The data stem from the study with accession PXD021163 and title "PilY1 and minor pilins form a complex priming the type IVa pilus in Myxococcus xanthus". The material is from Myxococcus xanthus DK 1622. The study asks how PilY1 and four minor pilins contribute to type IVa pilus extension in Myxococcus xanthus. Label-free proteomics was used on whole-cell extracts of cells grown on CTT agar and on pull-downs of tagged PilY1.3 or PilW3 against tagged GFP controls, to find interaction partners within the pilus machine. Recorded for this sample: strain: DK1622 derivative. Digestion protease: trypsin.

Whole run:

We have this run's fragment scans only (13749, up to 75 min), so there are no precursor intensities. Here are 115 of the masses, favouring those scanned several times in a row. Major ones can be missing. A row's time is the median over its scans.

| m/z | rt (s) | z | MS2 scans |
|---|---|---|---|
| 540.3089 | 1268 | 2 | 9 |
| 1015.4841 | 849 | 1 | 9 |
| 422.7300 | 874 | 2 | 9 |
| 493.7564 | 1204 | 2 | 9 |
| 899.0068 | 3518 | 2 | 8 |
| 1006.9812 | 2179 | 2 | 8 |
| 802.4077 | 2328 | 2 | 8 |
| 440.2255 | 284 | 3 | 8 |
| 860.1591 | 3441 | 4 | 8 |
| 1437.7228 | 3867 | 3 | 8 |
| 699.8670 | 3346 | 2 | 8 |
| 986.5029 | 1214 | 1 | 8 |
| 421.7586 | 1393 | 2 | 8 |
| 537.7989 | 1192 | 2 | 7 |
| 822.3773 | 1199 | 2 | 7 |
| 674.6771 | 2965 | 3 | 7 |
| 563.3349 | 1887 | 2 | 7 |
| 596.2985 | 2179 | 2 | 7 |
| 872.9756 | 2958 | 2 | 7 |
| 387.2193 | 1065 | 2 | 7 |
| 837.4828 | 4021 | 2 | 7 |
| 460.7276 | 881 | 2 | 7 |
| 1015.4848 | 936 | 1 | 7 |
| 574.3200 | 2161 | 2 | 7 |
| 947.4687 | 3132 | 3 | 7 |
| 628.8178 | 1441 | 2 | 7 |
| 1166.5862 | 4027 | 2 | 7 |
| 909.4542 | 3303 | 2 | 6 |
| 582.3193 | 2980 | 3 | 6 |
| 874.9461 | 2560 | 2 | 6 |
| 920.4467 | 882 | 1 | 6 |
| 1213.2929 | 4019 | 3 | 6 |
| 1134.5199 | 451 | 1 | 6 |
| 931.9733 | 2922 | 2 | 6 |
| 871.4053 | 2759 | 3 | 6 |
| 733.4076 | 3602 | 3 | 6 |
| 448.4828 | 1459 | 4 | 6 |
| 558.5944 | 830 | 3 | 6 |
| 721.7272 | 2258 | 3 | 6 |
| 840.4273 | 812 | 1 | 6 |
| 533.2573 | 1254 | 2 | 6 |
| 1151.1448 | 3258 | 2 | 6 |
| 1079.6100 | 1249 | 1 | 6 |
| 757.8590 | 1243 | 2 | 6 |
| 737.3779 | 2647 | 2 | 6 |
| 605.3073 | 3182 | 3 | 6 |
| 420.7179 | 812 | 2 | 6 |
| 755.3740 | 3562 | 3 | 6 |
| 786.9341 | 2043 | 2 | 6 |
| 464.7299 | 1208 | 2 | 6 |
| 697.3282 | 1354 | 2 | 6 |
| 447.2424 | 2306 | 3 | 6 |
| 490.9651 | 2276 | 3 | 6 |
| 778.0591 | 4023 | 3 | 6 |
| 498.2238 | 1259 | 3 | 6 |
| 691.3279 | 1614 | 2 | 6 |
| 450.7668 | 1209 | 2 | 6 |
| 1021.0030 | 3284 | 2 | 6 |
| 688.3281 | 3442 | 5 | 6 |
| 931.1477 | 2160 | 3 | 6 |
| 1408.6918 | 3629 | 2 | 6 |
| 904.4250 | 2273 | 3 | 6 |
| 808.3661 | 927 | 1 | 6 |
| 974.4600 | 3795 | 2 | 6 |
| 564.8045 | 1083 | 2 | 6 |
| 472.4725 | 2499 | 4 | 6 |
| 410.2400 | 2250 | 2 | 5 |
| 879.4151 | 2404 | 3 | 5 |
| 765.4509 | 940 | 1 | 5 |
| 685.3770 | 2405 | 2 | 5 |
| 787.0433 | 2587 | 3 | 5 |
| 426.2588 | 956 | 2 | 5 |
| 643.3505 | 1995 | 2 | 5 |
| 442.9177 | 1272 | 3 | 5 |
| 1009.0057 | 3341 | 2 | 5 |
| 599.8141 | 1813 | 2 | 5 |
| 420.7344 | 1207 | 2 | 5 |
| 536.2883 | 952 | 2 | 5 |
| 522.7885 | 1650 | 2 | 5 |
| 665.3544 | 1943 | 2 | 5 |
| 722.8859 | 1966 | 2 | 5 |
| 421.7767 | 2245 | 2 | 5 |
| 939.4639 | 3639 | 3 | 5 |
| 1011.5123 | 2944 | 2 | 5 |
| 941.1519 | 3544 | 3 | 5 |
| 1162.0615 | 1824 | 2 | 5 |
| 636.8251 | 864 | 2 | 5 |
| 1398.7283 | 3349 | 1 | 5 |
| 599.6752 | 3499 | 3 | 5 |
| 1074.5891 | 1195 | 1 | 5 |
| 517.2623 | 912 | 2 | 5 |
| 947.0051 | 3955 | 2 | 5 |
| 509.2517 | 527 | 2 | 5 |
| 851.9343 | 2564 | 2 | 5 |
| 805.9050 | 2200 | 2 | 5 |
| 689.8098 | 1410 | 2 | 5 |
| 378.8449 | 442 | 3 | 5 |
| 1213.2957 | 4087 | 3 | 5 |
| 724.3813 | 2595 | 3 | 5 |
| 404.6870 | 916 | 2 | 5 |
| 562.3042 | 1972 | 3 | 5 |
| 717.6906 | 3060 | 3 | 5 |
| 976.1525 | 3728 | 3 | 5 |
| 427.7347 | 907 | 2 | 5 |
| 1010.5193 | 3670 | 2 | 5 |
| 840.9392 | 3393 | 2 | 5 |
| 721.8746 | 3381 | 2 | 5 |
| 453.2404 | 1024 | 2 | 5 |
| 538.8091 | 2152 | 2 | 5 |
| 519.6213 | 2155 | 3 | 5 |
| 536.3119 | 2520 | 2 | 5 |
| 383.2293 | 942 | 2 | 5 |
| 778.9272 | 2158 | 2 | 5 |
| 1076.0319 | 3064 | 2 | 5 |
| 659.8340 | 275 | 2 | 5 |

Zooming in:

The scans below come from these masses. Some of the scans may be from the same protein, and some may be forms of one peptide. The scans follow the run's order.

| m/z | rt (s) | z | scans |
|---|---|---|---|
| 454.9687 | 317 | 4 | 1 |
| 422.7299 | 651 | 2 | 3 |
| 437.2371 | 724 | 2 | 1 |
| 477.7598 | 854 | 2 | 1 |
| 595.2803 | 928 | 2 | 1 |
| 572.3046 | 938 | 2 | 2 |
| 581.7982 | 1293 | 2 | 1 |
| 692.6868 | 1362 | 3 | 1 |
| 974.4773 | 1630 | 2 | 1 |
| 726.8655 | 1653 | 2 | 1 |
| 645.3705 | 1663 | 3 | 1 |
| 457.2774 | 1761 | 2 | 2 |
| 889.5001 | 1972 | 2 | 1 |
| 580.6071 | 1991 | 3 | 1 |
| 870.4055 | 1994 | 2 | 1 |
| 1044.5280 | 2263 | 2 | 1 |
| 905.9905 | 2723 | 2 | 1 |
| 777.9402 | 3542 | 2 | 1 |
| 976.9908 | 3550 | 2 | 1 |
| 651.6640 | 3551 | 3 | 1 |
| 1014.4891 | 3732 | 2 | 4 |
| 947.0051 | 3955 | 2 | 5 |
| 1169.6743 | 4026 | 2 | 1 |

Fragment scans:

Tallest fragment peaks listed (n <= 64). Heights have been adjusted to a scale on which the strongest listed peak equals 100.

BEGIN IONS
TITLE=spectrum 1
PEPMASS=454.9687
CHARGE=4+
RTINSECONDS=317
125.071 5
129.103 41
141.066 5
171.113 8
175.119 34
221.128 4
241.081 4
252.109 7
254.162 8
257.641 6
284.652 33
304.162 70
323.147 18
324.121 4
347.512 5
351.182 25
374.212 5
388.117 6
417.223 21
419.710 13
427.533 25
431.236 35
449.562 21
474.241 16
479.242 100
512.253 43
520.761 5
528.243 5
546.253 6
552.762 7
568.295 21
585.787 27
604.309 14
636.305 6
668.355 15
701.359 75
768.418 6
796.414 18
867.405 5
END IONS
Candidates, best first: {"TKDGGSTFANHPGKDER": "confident, 99%"}
Fragment annotation:
- y1, 175.12
- y2, 304.16
- y5, 604.31
- y6, 701.36
- y6(2+), 351.18
- y7(2+), 419.71
- y9(2+), 512.25
- y10(2+), 585.79
- y11(2+), 636.31
- b6, 546.25
- b6-H2O, 528.24
- int(NH), 252.11
- int(ANH), 323.15

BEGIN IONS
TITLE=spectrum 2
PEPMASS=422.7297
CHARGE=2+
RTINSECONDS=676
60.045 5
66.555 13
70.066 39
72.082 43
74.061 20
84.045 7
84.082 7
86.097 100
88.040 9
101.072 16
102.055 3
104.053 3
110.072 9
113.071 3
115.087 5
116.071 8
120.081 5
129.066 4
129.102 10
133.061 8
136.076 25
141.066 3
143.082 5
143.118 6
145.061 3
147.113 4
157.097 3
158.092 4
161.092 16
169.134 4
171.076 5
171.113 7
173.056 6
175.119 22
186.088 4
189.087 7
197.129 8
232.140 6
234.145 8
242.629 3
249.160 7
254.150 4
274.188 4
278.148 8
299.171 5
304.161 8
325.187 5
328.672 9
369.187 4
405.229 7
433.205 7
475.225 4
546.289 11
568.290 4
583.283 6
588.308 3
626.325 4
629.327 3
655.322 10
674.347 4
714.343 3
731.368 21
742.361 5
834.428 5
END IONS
Candidates, best first: {"LGQLEER": "confident, 99%"}
Fragment annotation:
- y1, 175.12
- y2, 304.16
- y3, 433.21
- y4, 546.29
- y5, 674.35
- y6, 731.37
- b2, 171.11
- b3, 299.17
- y1-NH3, 158.09
- y5-H2O(2+), 328.67
- y6-NH3, 714.34
- a2, 143.12
- immonium E-H2O, 84.05
- immonium L/I, 86.10
- immonium Q, 101.07
- immonium E, 102.06

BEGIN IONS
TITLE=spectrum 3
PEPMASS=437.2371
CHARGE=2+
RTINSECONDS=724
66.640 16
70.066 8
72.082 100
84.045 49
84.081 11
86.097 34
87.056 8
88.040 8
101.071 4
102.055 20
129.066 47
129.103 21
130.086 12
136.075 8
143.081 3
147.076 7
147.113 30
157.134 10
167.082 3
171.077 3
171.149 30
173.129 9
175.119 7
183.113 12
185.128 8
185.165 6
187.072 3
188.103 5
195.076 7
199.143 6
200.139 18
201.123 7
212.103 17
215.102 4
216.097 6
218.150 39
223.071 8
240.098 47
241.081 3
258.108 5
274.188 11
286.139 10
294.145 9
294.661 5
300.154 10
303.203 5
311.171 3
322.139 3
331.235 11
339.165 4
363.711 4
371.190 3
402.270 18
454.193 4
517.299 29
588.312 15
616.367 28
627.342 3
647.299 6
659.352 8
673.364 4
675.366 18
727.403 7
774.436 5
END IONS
Candidates, best first: {"EQVDALAK": "confident, 99%"}
Fragment annotation:
- y1, 147.11
- y2, 218.15
- y3, 331.24
- y4, 402.27
- y5, 517.30
- y6, 616.37
- b2, 258.11
- y1-H2O, 129.10
- y1-NH3, 130.09
- y2-H2O, 200.14
- y2-NH3, 201.12
- y7-NH3, 727.40
- y7-H2O(2+), 363.71
- b2-H2O, 240.10
- b2-NH3, 241.08
- b3-H2O, 339.17
- b4-H2O, 454.19
- a1, 102.06
- int(AL-CO), 157.13
- int(AL), 185.13
- int(DA), 187.07
- int(VD), 215.10
- int(VDA), 286.14
- int(DAL), 300.15
- int(DALA), 371.19
- immonium V, 72.08
- immonium E-H2O, 84.05
- immonium K-NH3, 84.08
- immonium L/I, 86.10
- immonium D, 88.04
- immonium Q, 101.07

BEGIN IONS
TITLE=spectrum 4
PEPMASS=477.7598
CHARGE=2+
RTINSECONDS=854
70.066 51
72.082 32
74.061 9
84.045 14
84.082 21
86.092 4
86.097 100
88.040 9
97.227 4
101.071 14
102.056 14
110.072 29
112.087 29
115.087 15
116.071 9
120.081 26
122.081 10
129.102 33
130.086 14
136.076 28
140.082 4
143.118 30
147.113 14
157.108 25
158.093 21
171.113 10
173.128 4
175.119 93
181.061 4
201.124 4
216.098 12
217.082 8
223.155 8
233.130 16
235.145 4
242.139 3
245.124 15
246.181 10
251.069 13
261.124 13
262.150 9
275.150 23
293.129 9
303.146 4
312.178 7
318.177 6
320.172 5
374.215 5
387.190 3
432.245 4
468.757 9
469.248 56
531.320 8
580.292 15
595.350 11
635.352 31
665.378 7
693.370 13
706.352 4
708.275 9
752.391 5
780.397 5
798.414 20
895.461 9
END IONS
Candidates, best first: {"RYPYLSR": "confident, 99%"}
Fragment annotation:
- y1, 175.12
- y2, 262.15
- y5, 635.35
- y5(2+), 318.18
- y6, 798.41
- b2, 320.17
- b4, 580.29
- b5, 693.37
- b6, 780.40
- y1-H2O, 157.11
- y1-NH3, 158.09
- y2-NH3, 245.12
- b2-NH3, 303.15
- a5, 665.38
- parent-H2O(2+), 468.76
- parent-NH3(2+), 469.25
- int(LS-CO), 173.13
- int(LS), 201.12
- int(YP-CO), 233.13
- int(YP), 261.12
- immonium P, 70.07
- immonium L/I, 86.10
- immonium R-NH3, 112.09
- immonium Y, 136.08

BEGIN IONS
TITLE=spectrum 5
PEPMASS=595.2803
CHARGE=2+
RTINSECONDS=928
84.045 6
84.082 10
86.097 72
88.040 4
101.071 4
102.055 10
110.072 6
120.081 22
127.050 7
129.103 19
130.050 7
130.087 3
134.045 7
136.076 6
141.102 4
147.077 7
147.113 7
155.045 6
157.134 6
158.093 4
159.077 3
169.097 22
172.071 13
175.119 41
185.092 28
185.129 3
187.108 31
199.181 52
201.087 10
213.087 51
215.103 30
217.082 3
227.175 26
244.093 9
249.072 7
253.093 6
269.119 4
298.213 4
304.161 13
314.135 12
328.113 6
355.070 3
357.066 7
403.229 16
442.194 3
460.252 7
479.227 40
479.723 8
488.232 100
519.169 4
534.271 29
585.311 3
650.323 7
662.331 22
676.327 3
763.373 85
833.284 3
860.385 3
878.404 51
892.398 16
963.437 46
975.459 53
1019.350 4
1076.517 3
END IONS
Candidates, best first: {"VDPDTQMVER": "confident, 99%"}
Fragment annotation:
- y1, 175.12
- y2, 304.16
- y3, 403.23
- y4, 534.27
- y5, 662.33
- y6, 763.37
- y7, 878.40
- y8, 975.46
- y8(2+), 488.23
- b2, 215.10
- y1-NH3, 158.09
- y8-H2O(2+), 479.23
- y8-NH3(2+), 479.72
- a2, 187.11
- int(DP-CO), 185.09
- int(DP), 213.09
- int(DT), 217.08
- int(PDT), 314.14
- int(DPD), 328.11
- int(PDTQ), 442.19
- immonium E-H2O, 84.05
- immonium D, 88.04
- immonium Q, 101.07
- immonium E, 102.06
Another precursor seems to contribute: LLAESSEGVER (2+), giving b2 227.18, b3 298.21, y4 460.25, y6 676.33, y8 892.40, y9 963.44, y10 1076.52

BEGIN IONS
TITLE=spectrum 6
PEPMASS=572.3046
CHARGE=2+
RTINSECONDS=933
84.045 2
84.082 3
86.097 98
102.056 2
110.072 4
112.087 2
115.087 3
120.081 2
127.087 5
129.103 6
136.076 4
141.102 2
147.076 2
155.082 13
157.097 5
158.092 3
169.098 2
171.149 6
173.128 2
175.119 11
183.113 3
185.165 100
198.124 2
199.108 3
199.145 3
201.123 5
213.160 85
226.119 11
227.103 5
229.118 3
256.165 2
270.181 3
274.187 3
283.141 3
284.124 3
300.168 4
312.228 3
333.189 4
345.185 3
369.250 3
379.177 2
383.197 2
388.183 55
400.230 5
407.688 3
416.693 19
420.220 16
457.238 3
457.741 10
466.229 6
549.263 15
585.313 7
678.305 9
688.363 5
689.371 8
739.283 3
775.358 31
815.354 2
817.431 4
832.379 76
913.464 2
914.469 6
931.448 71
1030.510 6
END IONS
Candidates, best first: {"IVVGPEESGTR": "confident, 99%"}
Fragment annotation:
- y1, 175.12
- y3, 333.19
- y4, 420.22
- y5, 549.26
- y6, 678.31
- y7, 775.36
- y7(2+), 388.18
- y8, 832.38
- y8(2+), 416.69
- y9, 931.45
- y9(2+), 466.23
- y10, 1030.51
- b2, 213.16
- b3, 312.23
- b4, 369.25
- y1-NH3, 158.09
- y7-H2O(2+), 379.18
- y8-NH3, 815.35
- y8-H2O(2+), 407.69
- a2, 185.17
- int(GP-CO), 127.09
- int(VG-CO), 129.10
- int(GP), 155.08
- int(VG), 157.10
- int(VV-CO), 171.15
- int(PE-CO), 199.11
- int(VV), 199.15
- int(PE), 227.10
- int(VVG), 256.17
- int(GPE), 284.12
- immonium E-H2O, 84.05
- immonium L/I, 86.10
- immonium E, 102.06
- immonium R-NH3, 112.09

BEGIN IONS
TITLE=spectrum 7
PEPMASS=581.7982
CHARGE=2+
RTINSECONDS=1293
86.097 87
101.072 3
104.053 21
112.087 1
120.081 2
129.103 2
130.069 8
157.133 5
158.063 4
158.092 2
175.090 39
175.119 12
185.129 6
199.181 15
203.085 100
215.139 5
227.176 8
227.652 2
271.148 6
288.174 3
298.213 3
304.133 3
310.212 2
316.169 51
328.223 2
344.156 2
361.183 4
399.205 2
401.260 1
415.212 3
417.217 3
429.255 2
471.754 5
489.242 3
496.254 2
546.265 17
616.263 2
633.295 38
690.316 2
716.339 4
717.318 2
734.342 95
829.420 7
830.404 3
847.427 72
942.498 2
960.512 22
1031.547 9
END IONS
Candidates, best first: {"MAILTSGQGER": "confident, 99%"}
Fragment annotation:
- y1, 175.12
- y3, 361.18
- y4, 489.24
- y5, 546.27
- y6, 633.30
- y7, 734.34
- y8, 847.43
- y9, 960.51
- y10, 1031.55
- b2, 203.09
- b3, 316.17
- b4, 429.26
- y1-NH3, 158.09
- y3-NH3, 344.16
- y6-NH3, 616.26
- y7-H2O, 716.34
- y7-NH3, 717.32
- y8-H2O, 829.42
- y8-NH3, 830.40
- y8-H2O(2+), 415.21
- y9-H2O, 942.50
- y9-H2O(2+), 471.75
- a2, 175.09
- a3, 288.17
- a4, 401.26
- int(AI-CO), 157.13
- int(AI), 185.13
- int(IL-CO), 199.18
- int(LT), 215.14
- int(IL), 227.18
- int(AIL), 298.21
- int(ILT-H2O), 310.21
- int(ILT), 328.22
- immonium L/I, 86.10
- immonium Q, 101.07
- immonium M, 104.05
- immonium R-NH3, 112.09

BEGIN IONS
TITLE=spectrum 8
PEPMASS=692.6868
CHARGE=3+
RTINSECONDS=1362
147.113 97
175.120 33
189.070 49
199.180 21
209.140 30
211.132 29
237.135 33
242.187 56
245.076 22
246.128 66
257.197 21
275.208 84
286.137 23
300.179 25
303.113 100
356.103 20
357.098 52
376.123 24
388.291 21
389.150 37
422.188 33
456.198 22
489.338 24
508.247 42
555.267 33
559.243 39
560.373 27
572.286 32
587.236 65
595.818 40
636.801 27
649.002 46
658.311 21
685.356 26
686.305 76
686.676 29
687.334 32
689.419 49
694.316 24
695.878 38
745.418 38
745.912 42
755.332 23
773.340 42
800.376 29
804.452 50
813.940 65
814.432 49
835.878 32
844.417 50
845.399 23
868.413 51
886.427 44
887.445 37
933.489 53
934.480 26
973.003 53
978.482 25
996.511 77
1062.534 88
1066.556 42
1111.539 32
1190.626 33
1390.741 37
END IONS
Candidates, best first: {"MGNFHVSIKEEDEATLKK": "confident, 99%"}
Fragment annotation:
- y1, 147.11
- y2, 275.21
- y3, 388.29
- y4, 489.34
- y5, 560.37
- y6, 689.42
- y7, 804.45
- y8, 933.49
- y9, 1062.53
- y10, 1190.63
- y10(2+), 595.82
- y12, 1390.74
- y12(2+), 695.88
- y13(2+), 745.42
- y14(2+), 813.94
- y17(2+), 973.00
- y17(3+), 649.00
- b2, 189.07
- b3, 303.11
- b5, 587.24
- b6, 686.31
- b7, 773.34
- b8, 886.43
- b10(2+), 572.29
- b11(2+), 636.80
- b12(2+), 694.32
- y2-H2O, 257.20
- b7-H2O, 755.33
- b8-H2O, 868.41
- b9-H2O, 996.51
- b15-H2O(2+), 835.88
- a5, 559.24
- a6, 658.31
- parent-H2O(3+), 686.68
- int(HV-CO), 209.14
- int(HV), 237.14
- int(IK), 242.19
- int(ED), 245.08
- int(GNFH), 456.20

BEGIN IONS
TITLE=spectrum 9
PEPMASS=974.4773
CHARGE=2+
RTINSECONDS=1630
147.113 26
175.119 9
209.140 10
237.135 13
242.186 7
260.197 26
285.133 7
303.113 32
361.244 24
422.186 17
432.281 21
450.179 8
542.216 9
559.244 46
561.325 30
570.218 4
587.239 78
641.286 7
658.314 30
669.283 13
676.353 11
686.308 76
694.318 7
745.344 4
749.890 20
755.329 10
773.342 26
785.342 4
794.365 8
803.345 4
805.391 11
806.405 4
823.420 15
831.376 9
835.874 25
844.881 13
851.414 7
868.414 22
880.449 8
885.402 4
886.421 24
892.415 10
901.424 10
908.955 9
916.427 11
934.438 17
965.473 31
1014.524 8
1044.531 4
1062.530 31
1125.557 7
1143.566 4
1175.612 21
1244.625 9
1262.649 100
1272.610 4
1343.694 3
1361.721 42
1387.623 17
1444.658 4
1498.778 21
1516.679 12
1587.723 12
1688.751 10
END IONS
Against scan 8, this peptide measures about 128.10 Da lighter. The peaks in common include that scan's b3, b5, b6, b7, b8, b12(2+) and y1. Shifted by that mass: scan 8's y3 to 260.20 (y2 here), y4 to 361.24 (y3 here), y5 to 432.28 (y4 here), y6 to 561.33 (y5 here), y7 to 676.35 (y6 here).
Candidates, best first: {"MGNFHVSIKEEDEATLK": "confident, 99%"}
Fragment annotation:
- y1, 147.11
- y2, 260.20
- y3, 361.24
- y4, 432.28
- y5, 561.33
- y6, 676.35
- y7, 805.39
- y8, 934.44
- y9, 1062.53
- y10, 1175.61
- y11, 1262.65
- y12, 1361.72
- y13, 1498.78
- y13(2+), 749.89
- y14(2+), 823.42
- y15(2+), 880.45
- y16(2+), 908.96
- b3, 303.11
- b4, 450.18
- b5, 587.24
- b6, 686.31
- b7, 773.34
- b8, 886.42
- b9, 1014.52
- b10, 1143.57
- b11, 1272.61
- b12, 1387.62
- b12(2+), 694.32
- b13, 1516.68
- b14, 1587.72
- b14(2+), 794.37
- b15, 1688.75
- b15(2+), 844.88
- b16(2+), 901.42
- y2-H2O, 242.19
- y8-H2O, 916.43
- y9-H2O, 1044.53
- y11-H2O, 1244.63
- y12-H2O, 1343.69
- b5-NH3, 570.22
- b6-NH3, 669.28
- b7-H2O, 755.33
- b8-H2O, 868.41
- b10-H2O, 1125.56
- b14-H2O(2+), 785.34
- b15-H2O(2+), 835.87
- b16-H2O(2+), 892.42
- a4, 422.19
- a5, 559.24
- a6, 658.31
- a7, 745.34
- parent-H2O(2+), 965.47
- int(HV-CO), 209.14
- int(HV), 237.14
- int(FH), 285.13

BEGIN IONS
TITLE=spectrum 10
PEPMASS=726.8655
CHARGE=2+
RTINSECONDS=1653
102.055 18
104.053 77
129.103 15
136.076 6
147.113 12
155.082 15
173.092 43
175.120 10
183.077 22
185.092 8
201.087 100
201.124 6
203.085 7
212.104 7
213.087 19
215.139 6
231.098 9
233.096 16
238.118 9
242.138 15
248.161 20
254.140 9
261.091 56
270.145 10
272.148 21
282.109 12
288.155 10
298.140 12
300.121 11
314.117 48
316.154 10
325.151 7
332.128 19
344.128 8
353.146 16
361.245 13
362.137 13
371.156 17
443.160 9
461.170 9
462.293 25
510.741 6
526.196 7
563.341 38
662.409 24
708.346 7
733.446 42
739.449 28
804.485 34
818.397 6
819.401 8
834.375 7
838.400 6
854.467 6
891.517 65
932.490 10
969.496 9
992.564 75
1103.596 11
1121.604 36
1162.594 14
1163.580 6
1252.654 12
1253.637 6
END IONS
Candidates, best first: {"EAMETSAAVTTLTK": "confident, 99%"}
Fragment annotation:
- y1, 147.11
- y2, 248.16
- y3, 361.25
- y4, 462.29
- y5, 563.34
- y6, 662.41
- y7, 733.45
- y8, 804.49
- y9, 891.52
- y10, 992.56
- y11, 1121.60
- y12, 1252.65
- b2, 201.09
- b3, 332.13
- b4, 461.17
- y1-H2O, 129.10
- y11-H2O, 1103.60
- b2-H2O, 183.08
- b3-H2O, 314.12
- b4-H2O, 443.16
- a1, 102.06
- a2, 173.09
- int(VT), 201.12
- int(AM), 203.09
- int(ET-H2O), 213.09
- int(TL), 215.14
- int(ET), 231.10
- int(ME-CO), 233.10
- int(ME), 261.09
- int(MET-H2O), 344.13
- int(MET), 362.14
- immonium M, 104.05

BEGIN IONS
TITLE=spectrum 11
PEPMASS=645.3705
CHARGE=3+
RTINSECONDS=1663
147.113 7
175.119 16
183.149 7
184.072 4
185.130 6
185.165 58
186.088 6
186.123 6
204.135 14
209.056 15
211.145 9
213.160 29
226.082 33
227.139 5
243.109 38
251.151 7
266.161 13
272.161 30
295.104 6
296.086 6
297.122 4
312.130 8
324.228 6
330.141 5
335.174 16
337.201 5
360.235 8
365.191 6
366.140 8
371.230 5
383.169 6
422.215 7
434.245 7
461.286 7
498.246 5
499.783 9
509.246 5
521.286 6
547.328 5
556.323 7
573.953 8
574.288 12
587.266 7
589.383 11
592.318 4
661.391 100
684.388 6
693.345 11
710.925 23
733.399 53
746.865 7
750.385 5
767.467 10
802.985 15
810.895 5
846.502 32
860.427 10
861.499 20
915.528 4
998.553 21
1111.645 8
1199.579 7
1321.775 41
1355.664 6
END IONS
Candidates, best first: {"NQSALVPILHKPFEGKR": "confident, 99%"}
Fragment annotation:
- y1, 175.12
- y3, 360.24
- y6, 733.40
- y7, 861.50
- y8, 998.55
- y8(2+), 499.78
- y9, 1111.65
- y9(2+), 556.32
- y11, 1321.78
- y11(2+), 661.39
- y12(2+), 710.93
- y13(2+), 767.47
- y14(2+), 802.99
- y15(2+), 846.50
- b2, 243.11
- b3, 330.14
- b2-NH3, 226.08
- b3-H2O, 312.13
- b4-H2O, 383.17
- int(PI-CO), 183.15
- int(AL), 185.13
- int(GK), 186.12
- int(PI), 211.15
- int(LH), 251.15
- int(HK), 266.16
- int(SAL), 272.16
- int(PIL), 324.23
- int(SALV), 371.23
- int(PILH), 461.29
- int(PILHK), 589.38
Another precursor seems to contribute: VIVGAHGVAAEEDHLVMGK (3+), giving y1 147.11, y2 204.14, b2 213.16, y3 335.17, y4 434.25, y5 547.33, y6 684.39, y11 1199.58, y13 1355.66

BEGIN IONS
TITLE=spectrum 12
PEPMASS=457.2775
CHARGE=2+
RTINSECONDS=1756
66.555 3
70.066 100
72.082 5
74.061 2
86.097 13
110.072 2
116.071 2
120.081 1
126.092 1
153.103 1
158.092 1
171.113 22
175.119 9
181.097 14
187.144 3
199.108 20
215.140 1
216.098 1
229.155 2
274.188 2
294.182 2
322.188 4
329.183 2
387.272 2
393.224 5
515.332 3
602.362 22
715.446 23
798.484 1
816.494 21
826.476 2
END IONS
Candidates, best first: {"PTISQLVR": "confident, 99%"}
Fragment annotation:
- y1, 175.12
- y2, 274.19
- y3, 387.27
- y4, 515.33
- y5, 602.36
- y6, 715.45
- y7, 816.49
- b2, 199.11
- y1-NH3, 158.09
- y7-H2O, 798.48
- b2-H2O, 181.10
- b3-H2O, 294.18
- a2, 171.11
- int(TI-CO), 187.14
- int(TI), 215.14
- int(SQ), 216.10
- int(ISQ), 329.18
- immonium P, 70.07
- immonium V, 72.08
- immonium T, 74.06
- immonium L/I, 86.10

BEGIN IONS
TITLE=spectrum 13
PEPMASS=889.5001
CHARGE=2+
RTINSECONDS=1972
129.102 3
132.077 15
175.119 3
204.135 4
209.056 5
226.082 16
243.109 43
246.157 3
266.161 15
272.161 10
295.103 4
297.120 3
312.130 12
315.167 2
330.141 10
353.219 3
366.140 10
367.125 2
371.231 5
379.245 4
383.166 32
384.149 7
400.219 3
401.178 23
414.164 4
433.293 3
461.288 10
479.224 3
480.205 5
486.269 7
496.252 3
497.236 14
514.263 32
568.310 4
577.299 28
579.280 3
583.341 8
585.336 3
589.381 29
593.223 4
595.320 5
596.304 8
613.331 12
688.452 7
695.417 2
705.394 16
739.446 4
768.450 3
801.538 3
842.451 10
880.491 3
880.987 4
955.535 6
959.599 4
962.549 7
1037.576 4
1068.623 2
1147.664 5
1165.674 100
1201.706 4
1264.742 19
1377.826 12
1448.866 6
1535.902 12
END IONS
Compared with scan 11, this peptide measures about 156.10 Da lighter. The peaks in common include that scan's b2 and b3. Moved by the same mass: that scan's y3 to 204.14 (y2 here), y6 to 577.30 (y5 here), y7 to 705.39 (y6 here), y8 to 842.45 (y7 here), y9 to 955.54 (y8 here).
Candidates, best first: {"NQSALVPILHKPFEGK": "confident, 99%"}
Fragment annotation:
- y2, 204.14
- y5, 577.30
- y6, 705.39
- y7, 842.45
- y8, 955.54
- y9, 1068.62
- y10, 1165.67
- y10(2+), 583.34
- y11, 1264.74
- y12, 1377.83
- y13, 1448.87
- y14, 1535.90
- y14(2+), 768.45
- b2, 243.11
- b3, 330.14
- b4, 401.18
- b5, 514.26
- b6, 613.33
- b11, 1201.71
- y1-H2O, 129.10
- y3-H2O, 315.17
- y10-H2O, 1147.66
- b2-NH3, 226.08
- b3-H2O, 312.13
- b4-H2O, 383.17
- b4-NH3, 384.15
- b5-H2O, 496.25
- b5-NH3, 497.24
- b6-H2O, 595.32
- b6-NH3, 596.30
- a5, 486.27
- a6, 585.34
- parent-H2O(2+), 880.49
- parent-NH3(2+), 880.99
- int(HK), 266.16
- int(SAL), 272.16
- int(SALV), 371.23
- int(LHK), 379.25
- int(QSAL), 400.22
- int(PILH), 461.29
- int(PILHK), 589.38

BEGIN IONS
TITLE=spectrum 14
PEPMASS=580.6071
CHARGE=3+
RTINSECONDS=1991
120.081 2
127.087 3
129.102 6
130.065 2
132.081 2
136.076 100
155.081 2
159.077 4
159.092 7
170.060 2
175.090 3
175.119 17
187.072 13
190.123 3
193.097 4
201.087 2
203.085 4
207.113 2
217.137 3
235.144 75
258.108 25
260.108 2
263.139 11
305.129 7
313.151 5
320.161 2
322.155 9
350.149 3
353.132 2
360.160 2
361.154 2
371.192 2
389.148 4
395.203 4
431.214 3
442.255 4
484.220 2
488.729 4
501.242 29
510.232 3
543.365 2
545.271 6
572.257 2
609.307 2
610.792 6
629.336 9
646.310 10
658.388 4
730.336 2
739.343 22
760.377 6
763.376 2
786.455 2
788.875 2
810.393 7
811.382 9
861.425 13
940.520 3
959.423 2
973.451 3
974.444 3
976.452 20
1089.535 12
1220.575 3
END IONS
Candidates, best first: {"YVGEAMLDTMKPNDR": "confident, 99%"}
Fragment annotation:
- y1, 175.12
- y4, 501.24
- y5, 629.34
- y6, 760.38
- y7, 861.43
- y7(2+), 431.21
- y8, 976.45
- y8(2+), 488.73
- y9, 1089.54
- y9(2+), 545.27
- y10, 1220.58
- y10(2+), 610.79
- y11(2+), 646.31
- y13(2+), 739.34
- y14(2+), 788.88
- b2, 263.14
- b3, 320.16
- y4-NH3, 484.22
- y8-NH3, 959.42
- y13-H2O(2+), 730.34
- a2, 235.14
- int(GE-CO), 159.08
- int(AM-CO), 175.09
- int(GE), 187.07
- int(EA), 201.09
- int(AM), 203.09
- int(GEA), 258.11
- int(MLD), 360.16
- int(GEAM), 389.15
- immonium Y, 136.08

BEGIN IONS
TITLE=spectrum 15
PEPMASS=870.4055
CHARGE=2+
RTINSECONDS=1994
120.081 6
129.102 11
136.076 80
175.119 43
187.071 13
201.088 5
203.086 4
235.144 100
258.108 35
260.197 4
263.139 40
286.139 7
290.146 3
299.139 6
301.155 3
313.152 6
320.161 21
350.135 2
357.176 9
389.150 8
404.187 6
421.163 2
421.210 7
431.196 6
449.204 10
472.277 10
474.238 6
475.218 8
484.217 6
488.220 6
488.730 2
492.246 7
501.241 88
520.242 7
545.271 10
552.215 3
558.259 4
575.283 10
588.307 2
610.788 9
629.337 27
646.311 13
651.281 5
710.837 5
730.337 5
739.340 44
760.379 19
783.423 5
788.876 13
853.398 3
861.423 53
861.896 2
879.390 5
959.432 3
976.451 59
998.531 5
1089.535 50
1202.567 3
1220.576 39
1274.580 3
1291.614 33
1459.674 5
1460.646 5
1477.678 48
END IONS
The same neutral mass as scan 14, at another charge and at about the same time. Recurring here: scan 14's y8(2+), y9, y9(2+), y10, y10(2+), y11(2+), y13(2+) and y14(2+).
Candidates, best first: {"YVGEAMLDTMKPNDR": "confident, 99%"}
Fragment annotation:
- y1, 175.12
- y2, 290.15
- y3, 404.19
- y4, 501.24
- y5, 629.34
- y6, 760.38
- y7, 861.42
- y8, 976.45
- y8(2+), 488.73
- y9, 1089.54
- y9(2+), 545.27
- y10, 1220.58
- y10(2+), 610.79
- y11, 1291.61
- y11(2+), 646.31
- y12(2+), 710.84
- y13, 1477.68
- y13(2+), 739.34
- y14(2+), 788.88
- b2, 263.14
- b3, 320.16
- b4, 449.20
- b5, 520.24
- b6, 651.28
- b8, 879.39
- y4-NH3, 484.22
- y8-NH3, 959.43
- y10-H2O, 1202.57
- y11-NH3, 1274.58
- y13-H2O, 1459.67
- y13-NH3, 1460.65
- y13-H2O(2+), 730.34
- b4-H2O, 431.20
- a2, 235.14
- a4, 421.21
- a5, 492.25
- parent-NH3(2+), 861.90
- int(GE), 187.07
- int(EA), 201.09
- int(AM), 203.09
- int(GEA), 258.11
- int(VGE), 286.14
- int(VGEA), 357.18
- int(GEAM), 389.15
- immonium Y, 136.08

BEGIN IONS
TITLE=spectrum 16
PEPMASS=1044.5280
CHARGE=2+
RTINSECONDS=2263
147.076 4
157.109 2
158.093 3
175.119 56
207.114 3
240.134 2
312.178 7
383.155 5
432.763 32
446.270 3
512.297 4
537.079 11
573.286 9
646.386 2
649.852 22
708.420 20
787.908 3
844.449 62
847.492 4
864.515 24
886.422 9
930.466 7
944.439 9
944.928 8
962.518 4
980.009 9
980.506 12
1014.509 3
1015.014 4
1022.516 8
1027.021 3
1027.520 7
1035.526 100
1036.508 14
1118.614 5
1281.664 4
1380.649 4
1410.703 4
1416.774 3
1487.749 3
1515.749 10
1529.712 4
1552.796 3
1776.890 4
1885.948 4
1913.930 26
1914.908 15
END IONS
Candidates, best first: {"EVGDLFEYGVDRPVTVHR": "confident, 99%"}
Fragment annotation:
- y1, 175.12
- y2, 312.18
- y4, 512.30
- y6, 708.42
- y7, 864.52
- y11(2+), 649.85
- y13(2+), 787.91
- y14(2+), 844.45
- y16(2+), 930.47
- y17(2+), 980.01
- b12, 1380.65
- b16, 1776.89
- b17, 1913.93
- y1-H2O, 157.11
- y1-NH3, 158.09
- y7-NH3, 847.49
- y8-NH3, 962.52
- y10-NH3, 1118.61
- y11-NH3, 1281.66
- y12-NH3, 1410.70
- b4-H2O, 383.16
- a17, 1885.95
- parent-H2O(2+), 1035.53
- y17(2+) isotope, 980.51

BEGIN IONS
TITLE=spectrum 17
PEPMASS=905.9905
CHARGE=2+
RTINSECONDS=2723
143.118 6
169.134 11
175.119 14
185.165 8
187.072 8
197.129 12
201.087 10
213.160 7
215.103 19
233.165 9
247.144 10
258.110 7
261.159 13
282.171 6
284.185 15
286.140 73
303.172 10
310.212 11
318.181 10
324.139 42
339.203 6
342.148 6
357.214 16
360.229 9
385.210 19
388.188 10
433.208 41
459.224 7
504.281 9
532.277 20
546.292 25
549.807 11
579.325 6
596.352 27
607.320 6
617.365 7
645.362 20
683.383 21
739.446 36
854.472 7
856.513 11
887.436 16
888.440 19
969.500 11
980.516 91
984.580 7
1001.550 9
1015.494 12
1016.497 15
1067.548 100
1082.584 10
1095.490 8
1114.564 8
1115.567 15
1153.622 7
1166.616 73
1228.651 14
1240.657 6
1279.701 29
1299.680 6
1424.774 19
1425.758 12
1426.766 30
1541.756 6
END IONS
Candidates, best first: {"VDAVFIVSPAESPPVQR": "confident, 99%"}
Fragment annotation:
- y1, 175.12
- y5, 596.35
- y6, 683.38
- y9, 980.52
- y10, 1067.55
- y11, 1166.62
- y12, 1279.70
- y13, 1426.77
- b2, 215.10
- b3, 286.14
- b4, 385.21
- b5, 532.28
- b6, 645.36
- y5-NH3, 579.33
- a4, 357.21
- a5, 504.28
- a6, 617.37
- int(PV-CO), 169.13
- int(IV-CO), 185.17
- int(DA), 187.07
- int(PV), 197.13
- int(AE), 201.09
- int(IV), 213.16
- int(FI-CO), 233.17
- int(VF), 247.14
- int(FI), 261.16
- int(AVF), 318.18
- int(VFI), 360.23
- int(DAVF), 433.21

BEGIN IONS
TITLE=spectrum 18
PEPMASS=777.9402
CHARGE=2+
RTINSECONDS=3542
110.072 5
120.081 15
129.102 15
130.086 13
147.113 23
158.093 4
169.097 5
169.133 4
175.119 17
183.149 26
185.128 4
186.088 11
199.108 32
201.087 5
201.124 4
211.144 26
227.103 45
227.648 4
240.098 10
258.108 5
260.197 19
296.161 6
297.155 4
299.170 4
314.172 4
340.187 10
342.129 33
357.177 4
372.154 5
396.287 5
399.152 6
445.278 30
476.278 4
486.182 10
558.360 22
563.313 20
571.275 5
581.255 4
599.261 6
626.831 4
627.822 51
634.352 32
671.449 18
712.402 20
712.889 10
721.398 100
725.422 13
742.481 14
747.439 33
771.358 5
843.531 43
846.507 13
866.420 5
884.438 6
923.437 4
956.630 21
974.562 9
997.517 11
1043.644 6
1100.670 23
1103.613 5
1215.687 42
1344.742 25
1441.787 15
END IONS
Candidates, best first: {"IPEDGSLTALLGQIK": "confident, 99%"}
Fragment annotation:
- y1, 147.11
- y2, 260.20
- y4, 445.28
- y5, 558.36
- y6, 671.45
- y7, 742.48
- y8, 843.53
- y10, 1043.64
- y11, 1100.67
- y12, 1215.69
- y13, 1344.74
- y14, 1441.79
- y14(2+), 721.40
- b2, 211.14
- b3, 340.19
- b6, 599.26
- b9, 884.44
- b10, 997.52
- y1-H2O, 129.10
- y1-NH3, 130.09
- y14-H2O(2+), 712.40
- y14-NH3(2+), 712.89
- b6-H2O, 581.26
- b9-H2O, 866.42
- a2, 183.15
- a6, 571.28
- int(GQ-CO), 158.09
- int(AL), 185.13
- int(GQ), 186.09
- int(PE-CO), 199.11
- int(SL), 201.12
- int(PE), 227.10
- int(LGQ), 299.17
- int(PED), 342.13
- int(PEDG), 399.15
- int(PEDGS), 486.18
Another precursor seems to contribute: EALASADQGADTVEQVIASTLSR (3+), giving y1 175.12, b2 201.09, b3 314.17, y5 563.31, y6 634.35, y7 747.44, y8 846.51, y9 974.56, y10 1103.61

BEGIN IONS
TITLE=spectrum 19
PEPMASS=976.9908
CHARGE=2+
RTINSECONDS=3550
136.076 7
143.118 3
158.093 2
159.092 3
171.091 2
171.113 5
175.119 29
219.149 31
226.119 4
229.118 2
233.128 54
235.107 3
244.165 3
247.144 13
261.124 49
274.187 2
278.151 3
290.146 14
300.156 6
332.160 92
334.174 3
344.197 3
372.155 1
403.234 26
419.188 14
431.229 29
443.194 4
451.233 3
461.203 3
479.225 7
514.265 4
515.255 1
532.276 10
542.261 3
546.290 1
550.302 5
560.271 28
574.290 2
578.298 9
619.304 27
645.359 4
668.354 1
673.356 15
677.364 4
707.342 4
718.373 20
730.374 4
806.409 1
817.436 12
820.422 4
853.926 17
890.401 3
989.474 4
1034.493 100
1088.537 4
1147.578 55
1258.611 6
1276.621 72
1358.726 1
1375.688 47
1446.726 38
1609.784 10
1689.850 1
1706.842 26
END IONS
Candidates, best first: {"FVPYAVELGC[Carbamidomethyl]VVSIEDR": "confident, 99%"}
Fragment annotation:
- y1, 175.12
- y2, 290.15
- y3, 419.19
- y4, 532.28
- y5, 619.30
- y6, 718.37
- y7, 817.44
- y9, 1034.49
- y10, 1147.58
- y10(2+), 574.29
- y11, 1276.62
- y12, 1375.69
- y13, 1446.73
- y14, 1609.78
- y15, 1706.84
- y15(2+), 853.93
- b2, 247.14
- b3, 344.20
- b5, 578.30
- b6, 677.36
- b7, 806.41
- y1-NH3, 158.09
- y4-H2O, 514.27
- y11-H2O, 1258.61
- a2, 219.15
- a5, 550.30
- int(AV-CO), 143.12
- int(AV), 171.11
- int(VE), 229.12
- int(PY-CO), 233.13
- int(YA), 235.11
- int(PY), 261.12
- int(AVE), 300.16
- int(PYA), 332.16
- int(YAV), 334.17
- int(VPYA), 431.23
- int(PYAVE), 560.27
- int(PYAVEL), 673.36
- immonium Y, 136.08

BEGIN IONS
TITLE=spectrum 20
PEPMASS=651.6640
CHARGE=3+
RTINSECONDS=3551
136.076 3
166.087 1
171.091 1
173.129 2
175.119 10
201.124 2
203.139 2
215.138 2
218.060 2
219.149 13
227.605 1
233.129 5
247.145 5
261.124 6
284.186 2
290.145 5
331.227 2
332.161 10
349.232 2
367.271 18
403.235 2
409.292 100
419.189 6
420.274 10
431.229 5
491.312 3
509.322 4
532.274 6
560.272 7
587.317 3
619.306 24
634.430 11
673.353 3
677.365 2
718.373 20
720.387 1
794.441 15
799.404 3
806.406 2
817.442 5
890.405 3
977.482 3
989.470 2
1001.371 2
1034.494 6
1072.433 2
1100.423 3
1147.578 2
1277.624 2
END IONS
Same neutral mass as scan 19, at another charge and at about the same time. Shared peaks include scan 19's y2, y3, y4, y5, y6, y7, y9 and y10.
Candidates, best first: {"FVPYAVELGC[Carbamidomethyl]VVSIEDR": "confident, 99%"}
Fragment annotation:
- y1, 175.12
- y2, 290.15
- y3, 419.19
- y4, 532.27
- y5, 619.31
- y6, 718.37
- y7, 817.44
- y8, 977.48
- y9, 1034.49
- y10, 1147.58
- b2, 247.15
- b6, 677.37
- b7, 806.41
- a2, 219.15
- int(PYA), 332.16
- int(VPYA), 431.23
- int(PYAVE), 560.27
- int(PYAVEL), 673.35
- immonium Y, 136.08

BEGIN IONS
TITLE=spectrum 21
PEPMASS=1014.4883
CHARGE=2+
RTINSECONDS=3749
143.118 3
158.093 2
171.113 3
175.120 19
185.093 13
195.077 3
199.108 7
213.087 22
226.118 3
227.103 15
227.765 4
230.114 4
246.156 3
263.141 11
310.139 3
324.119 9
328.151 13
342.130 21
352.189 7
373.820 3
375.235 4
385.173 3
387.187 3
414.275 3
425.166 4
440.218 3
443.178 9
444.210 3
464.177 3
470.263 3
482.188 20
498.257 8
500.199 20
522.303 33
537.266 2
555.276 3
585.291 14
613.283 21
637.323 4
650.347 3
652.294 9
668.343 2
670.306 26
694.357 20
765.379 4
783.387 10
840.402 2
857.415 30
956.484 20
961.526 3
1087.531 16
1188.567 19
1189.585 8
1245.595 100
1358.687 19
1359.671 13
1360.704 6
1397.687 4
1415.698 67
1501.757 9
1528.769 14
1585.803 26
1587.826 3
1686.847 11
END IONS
Candidates, best first: {"DPETGLGIGTMVYGDFSIR": "confident, 99%"}
Fragment annotation:
- y1, 175.12
- y3, 375.24
- y4, 522.30
- y5, 637.32
- y6, 694.36
- y7, 857.42
- y8, 956.48
- y9, 1087.53
- y10, 1188.57
- y11, 1245.60
- y12, 1358.69
- y13, 1415.70
- y14, 1528.77
- y15, 1585.80
- y16, 1686.85
- b2, 213.09
- b3, 342.13
- b4, 443.18
- b5, 500.20
- b6, 613.28
- b7, 670.31
- b8, 783.39
- b9, 840.40
- y1-NH3, 158.09
- y13-H2O, 1397.69
- b2-H2O, 195.08
- b3-H2O, 324.12
- b4-H2O, 425.17
- b5-H2O, 482.19
- b7-H2O, 652.29
- b8-H2O, 765.38
- a2, 185.09
- a6, 585.29
- int(GL-CO), 143.12
- int(GL), 171.11
- int(PE-CO), 199.11
- int(PE), 227.10
- int(VY), 263.14
- int(PET-H2O), 310.14
- int(PET), 328.15
- int(PETG), 385.17
- int(PETGL), 498.26
- int(PETGLG), 555.28

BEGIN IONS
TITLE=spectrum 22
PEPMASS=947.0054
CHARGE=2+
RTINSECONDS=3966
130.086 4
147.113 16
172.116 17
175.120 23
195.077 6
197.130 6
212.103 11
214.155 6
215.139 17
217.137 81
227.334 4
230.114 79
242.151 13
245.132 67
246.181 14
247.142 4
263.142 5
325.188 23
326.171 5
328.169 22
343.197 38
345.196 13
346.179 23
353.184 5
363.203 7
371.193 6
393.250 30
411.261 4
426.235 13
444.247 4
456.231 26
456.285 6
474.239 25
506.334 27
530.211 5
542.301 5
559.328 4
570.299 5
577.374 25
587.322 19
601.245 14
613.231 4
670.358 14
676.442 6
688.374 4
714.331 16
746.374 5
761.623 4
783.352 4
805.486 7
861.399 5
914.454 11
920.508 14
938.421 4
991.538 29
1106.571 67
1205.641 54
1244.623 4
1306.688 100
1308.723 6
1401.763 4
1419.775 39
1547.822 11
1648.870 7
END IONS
Candidates, best first: {"MLTQLTVDADEVALFVK": "confident, 99%"}
Fragment annotation:
- y1, 147.11
- y2, 246.18
- y3, 393.25
- y4, 506.33
- y5, 577.37
- y6, 676.44
- y7, 805.49
- y8, 920.51
- y9, 991.54
- y10, 1106.57
- y11, 1205.64
- y12, 1306.69
- y13, 1419.78
- y14, 1547.82
- y15, 1648.87
- b2, 245.13
- b3, 346.18
- b4, 474.24
- b5, 587.32
- b6, 688.37
- y1-NH3, 130.09
- y13-H2O, 1401.76
- b3-H2O, 328.17
- b4-H2O, 456.23
- b5-NH3, 570.30
- b6-H2O, 670.36
- a2, 217.14
- a5, 559.33
- int(LT-H2O), 197.13
- int(TQ-H2O), 212.10
- int(QL-CO), 214.16
- int(LT), 215.14
- int(TQ), 230.11
- int(QL), 242.15
- int(FV), 247.14
- int(LTQ-H2O), 325.19
- int(LTQ), 343.20
- int(TQLT), 444.25
- int(LTQL), 456.29

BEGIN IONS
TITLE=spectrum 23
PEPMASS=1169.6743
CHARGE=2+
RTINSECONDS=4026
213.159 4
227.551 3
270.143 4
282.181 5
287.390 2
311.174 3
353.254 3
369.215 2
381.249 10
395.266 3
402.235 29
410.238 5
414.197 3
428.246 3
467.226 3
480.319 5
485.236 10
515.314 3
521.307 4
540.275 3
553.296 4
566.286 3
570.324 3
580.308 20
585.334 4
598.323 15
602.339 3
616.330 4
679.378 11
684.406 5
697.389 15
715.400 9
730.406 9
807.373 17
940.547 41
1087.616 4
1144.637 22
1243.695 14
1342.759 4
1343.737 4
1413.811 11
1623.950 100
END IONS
Candidates, best first: {"VLAGSSTVPIAVVGFPLGASLPSAK": "confident, 99%"}
Fragment annotation:
- y4, 402.24
- y5, 515.31
- y8, 730.41
- y10, 940.55
- y11, 1087.62
- y12, 1144.64
- y13, 1243.70
- y14, 1342.76
- y15, 1413.81
- y17, 1623.95
- b2, 213.16
- b5, 428.25
- b7, 616.33
- b8, 715.40
- b5-H2O, 410.24
- b7-H2O, 598.32
- b8-H2O, 697.39
- int(PIA), 282.18
- int(ASLP), 369.22
- int(VPIA), 381.25
- int(PIAVV), 480.32

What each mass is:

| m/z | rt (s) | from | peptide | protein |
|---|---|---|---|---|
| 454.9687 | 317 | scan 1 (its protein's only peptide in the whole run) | TKDGGSTFANHPGKDER | Peptidase, M48 family (Q1DEL8) (rests on one peptide) |
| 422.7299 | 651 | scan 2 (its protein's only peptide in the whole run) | LGQLEER | Tetratricopeptide repeat protein (Q1DGA8) (rests on one peptide) |
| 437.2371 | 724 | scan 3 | EQVDALAK | DUF4139 domain-containing protein (Q1DEJ8) |
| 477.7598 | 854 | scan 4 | RYPYLSR | TRAP transporter solute receptor, TAXI family (Q1DA28) |
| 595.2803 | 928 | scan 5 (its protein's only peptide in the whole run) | VDPDTQMVER | Uncharacterized protein (Q1D7Z2) (rests on one peptide) |
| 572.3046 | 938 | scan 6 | IVVGPEESGTR | TRAP transporter solute receptor, TAXI family (Q1DA28) |
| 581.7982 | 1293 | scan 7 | MAILTSGQGER | DUF4139 domain-containing protein (Q1DEJ8) |
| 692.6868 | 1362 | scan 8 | MGNFHVSIKEEDEATLKK | Antifreeze protein (Q1D0V2) |
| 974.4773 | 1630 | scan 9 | MGNFHVSIKEEDEATLK | Antifreeze protein (Q1D0V2) |
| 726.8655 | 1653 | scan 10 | EAMETSAAVTTLTK | DUF4139 domain-containing protein (Q1DEJ8) |
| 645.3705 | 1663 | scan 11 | NQSALVPILHKPFEGKR | DUF4139 domain-containing protein (Q1DEJ8) |
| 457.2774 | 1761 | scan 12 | PTISQLVR | rpsL |
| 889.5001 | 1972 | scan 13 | NQSALVPILHKPFEGK | DUF4139 domain-containing protein (Q1DEJ8) |
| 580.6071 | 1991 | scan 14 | YVGEAMLDTMKPNDR | DUF4139 domain-containing protein (Q1DEJ8) |
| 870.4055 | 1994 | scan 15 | YVGEAMLDTMKPNDR | DUF4139 domain-containing protein (Q1DEJ8) |
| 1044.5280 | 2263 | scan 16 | EVGDLFEYGVDRPVTVHR | DUF4139 domain-containing protein (Q1DEJ8) |
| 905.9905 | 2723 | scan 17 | VDAVFIVSPAESPPVQR | TRAP transporter solute receptor, TAXI family (Q1DA28) |
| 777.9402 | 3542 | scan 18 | IPEDGSLTALLGQIK | DUF4139 domain-containing protein (Q1DEJ8) |
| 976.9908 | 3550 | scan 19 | FVPYAVELGC[Carbamidomethyl]VVSIEDR | DUF4139 domain-containing protein (Q1DEJ8) |
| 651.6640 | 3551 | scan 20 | FVPYAVELGC[Carbamidomethyl]VVSIEDR | DUF4139 domain-containing protein (Q1DEJ8) |
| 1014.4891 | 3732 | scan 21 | DPETGLGIGTMVYGDFSIR | Antifreeze protein (Q1D0V2) |
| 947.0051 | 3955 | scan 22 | MLTQLTVDADEVALFVK | Antifreeze protein (Q1D0V2) |
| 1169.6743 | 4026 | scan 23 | VLAGSSTVPIAVVGFPLGASLPSAK | deoC |

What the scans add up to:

- Scans 3, 7, 10, 11, 13, 14, 15, 16, 18, 19 and 20: 9 peptides of DUF4139 domain-containing protein (MXAN_0657, Q1DEJ8). These scans cover residues 93-107, 192-202, 343-391, 431-445, 447-463 and 590-597 of its 681 residues.
- Scans 4, 6 and 17: 3 peptides of TRAP transporter solute receptor, TAXI family (MXAN_2274, Q1DA28). These scans cover residues 148-158, 194-210 and 231-237 of its 455 residues.
- Scans 8, 9, 21 and 22: 4 peptides of Antifreeze protein (MXAN_5582, Q1D0V2). These scans cover residues 37-53, 115-133 and 216-233 of its 349 residues.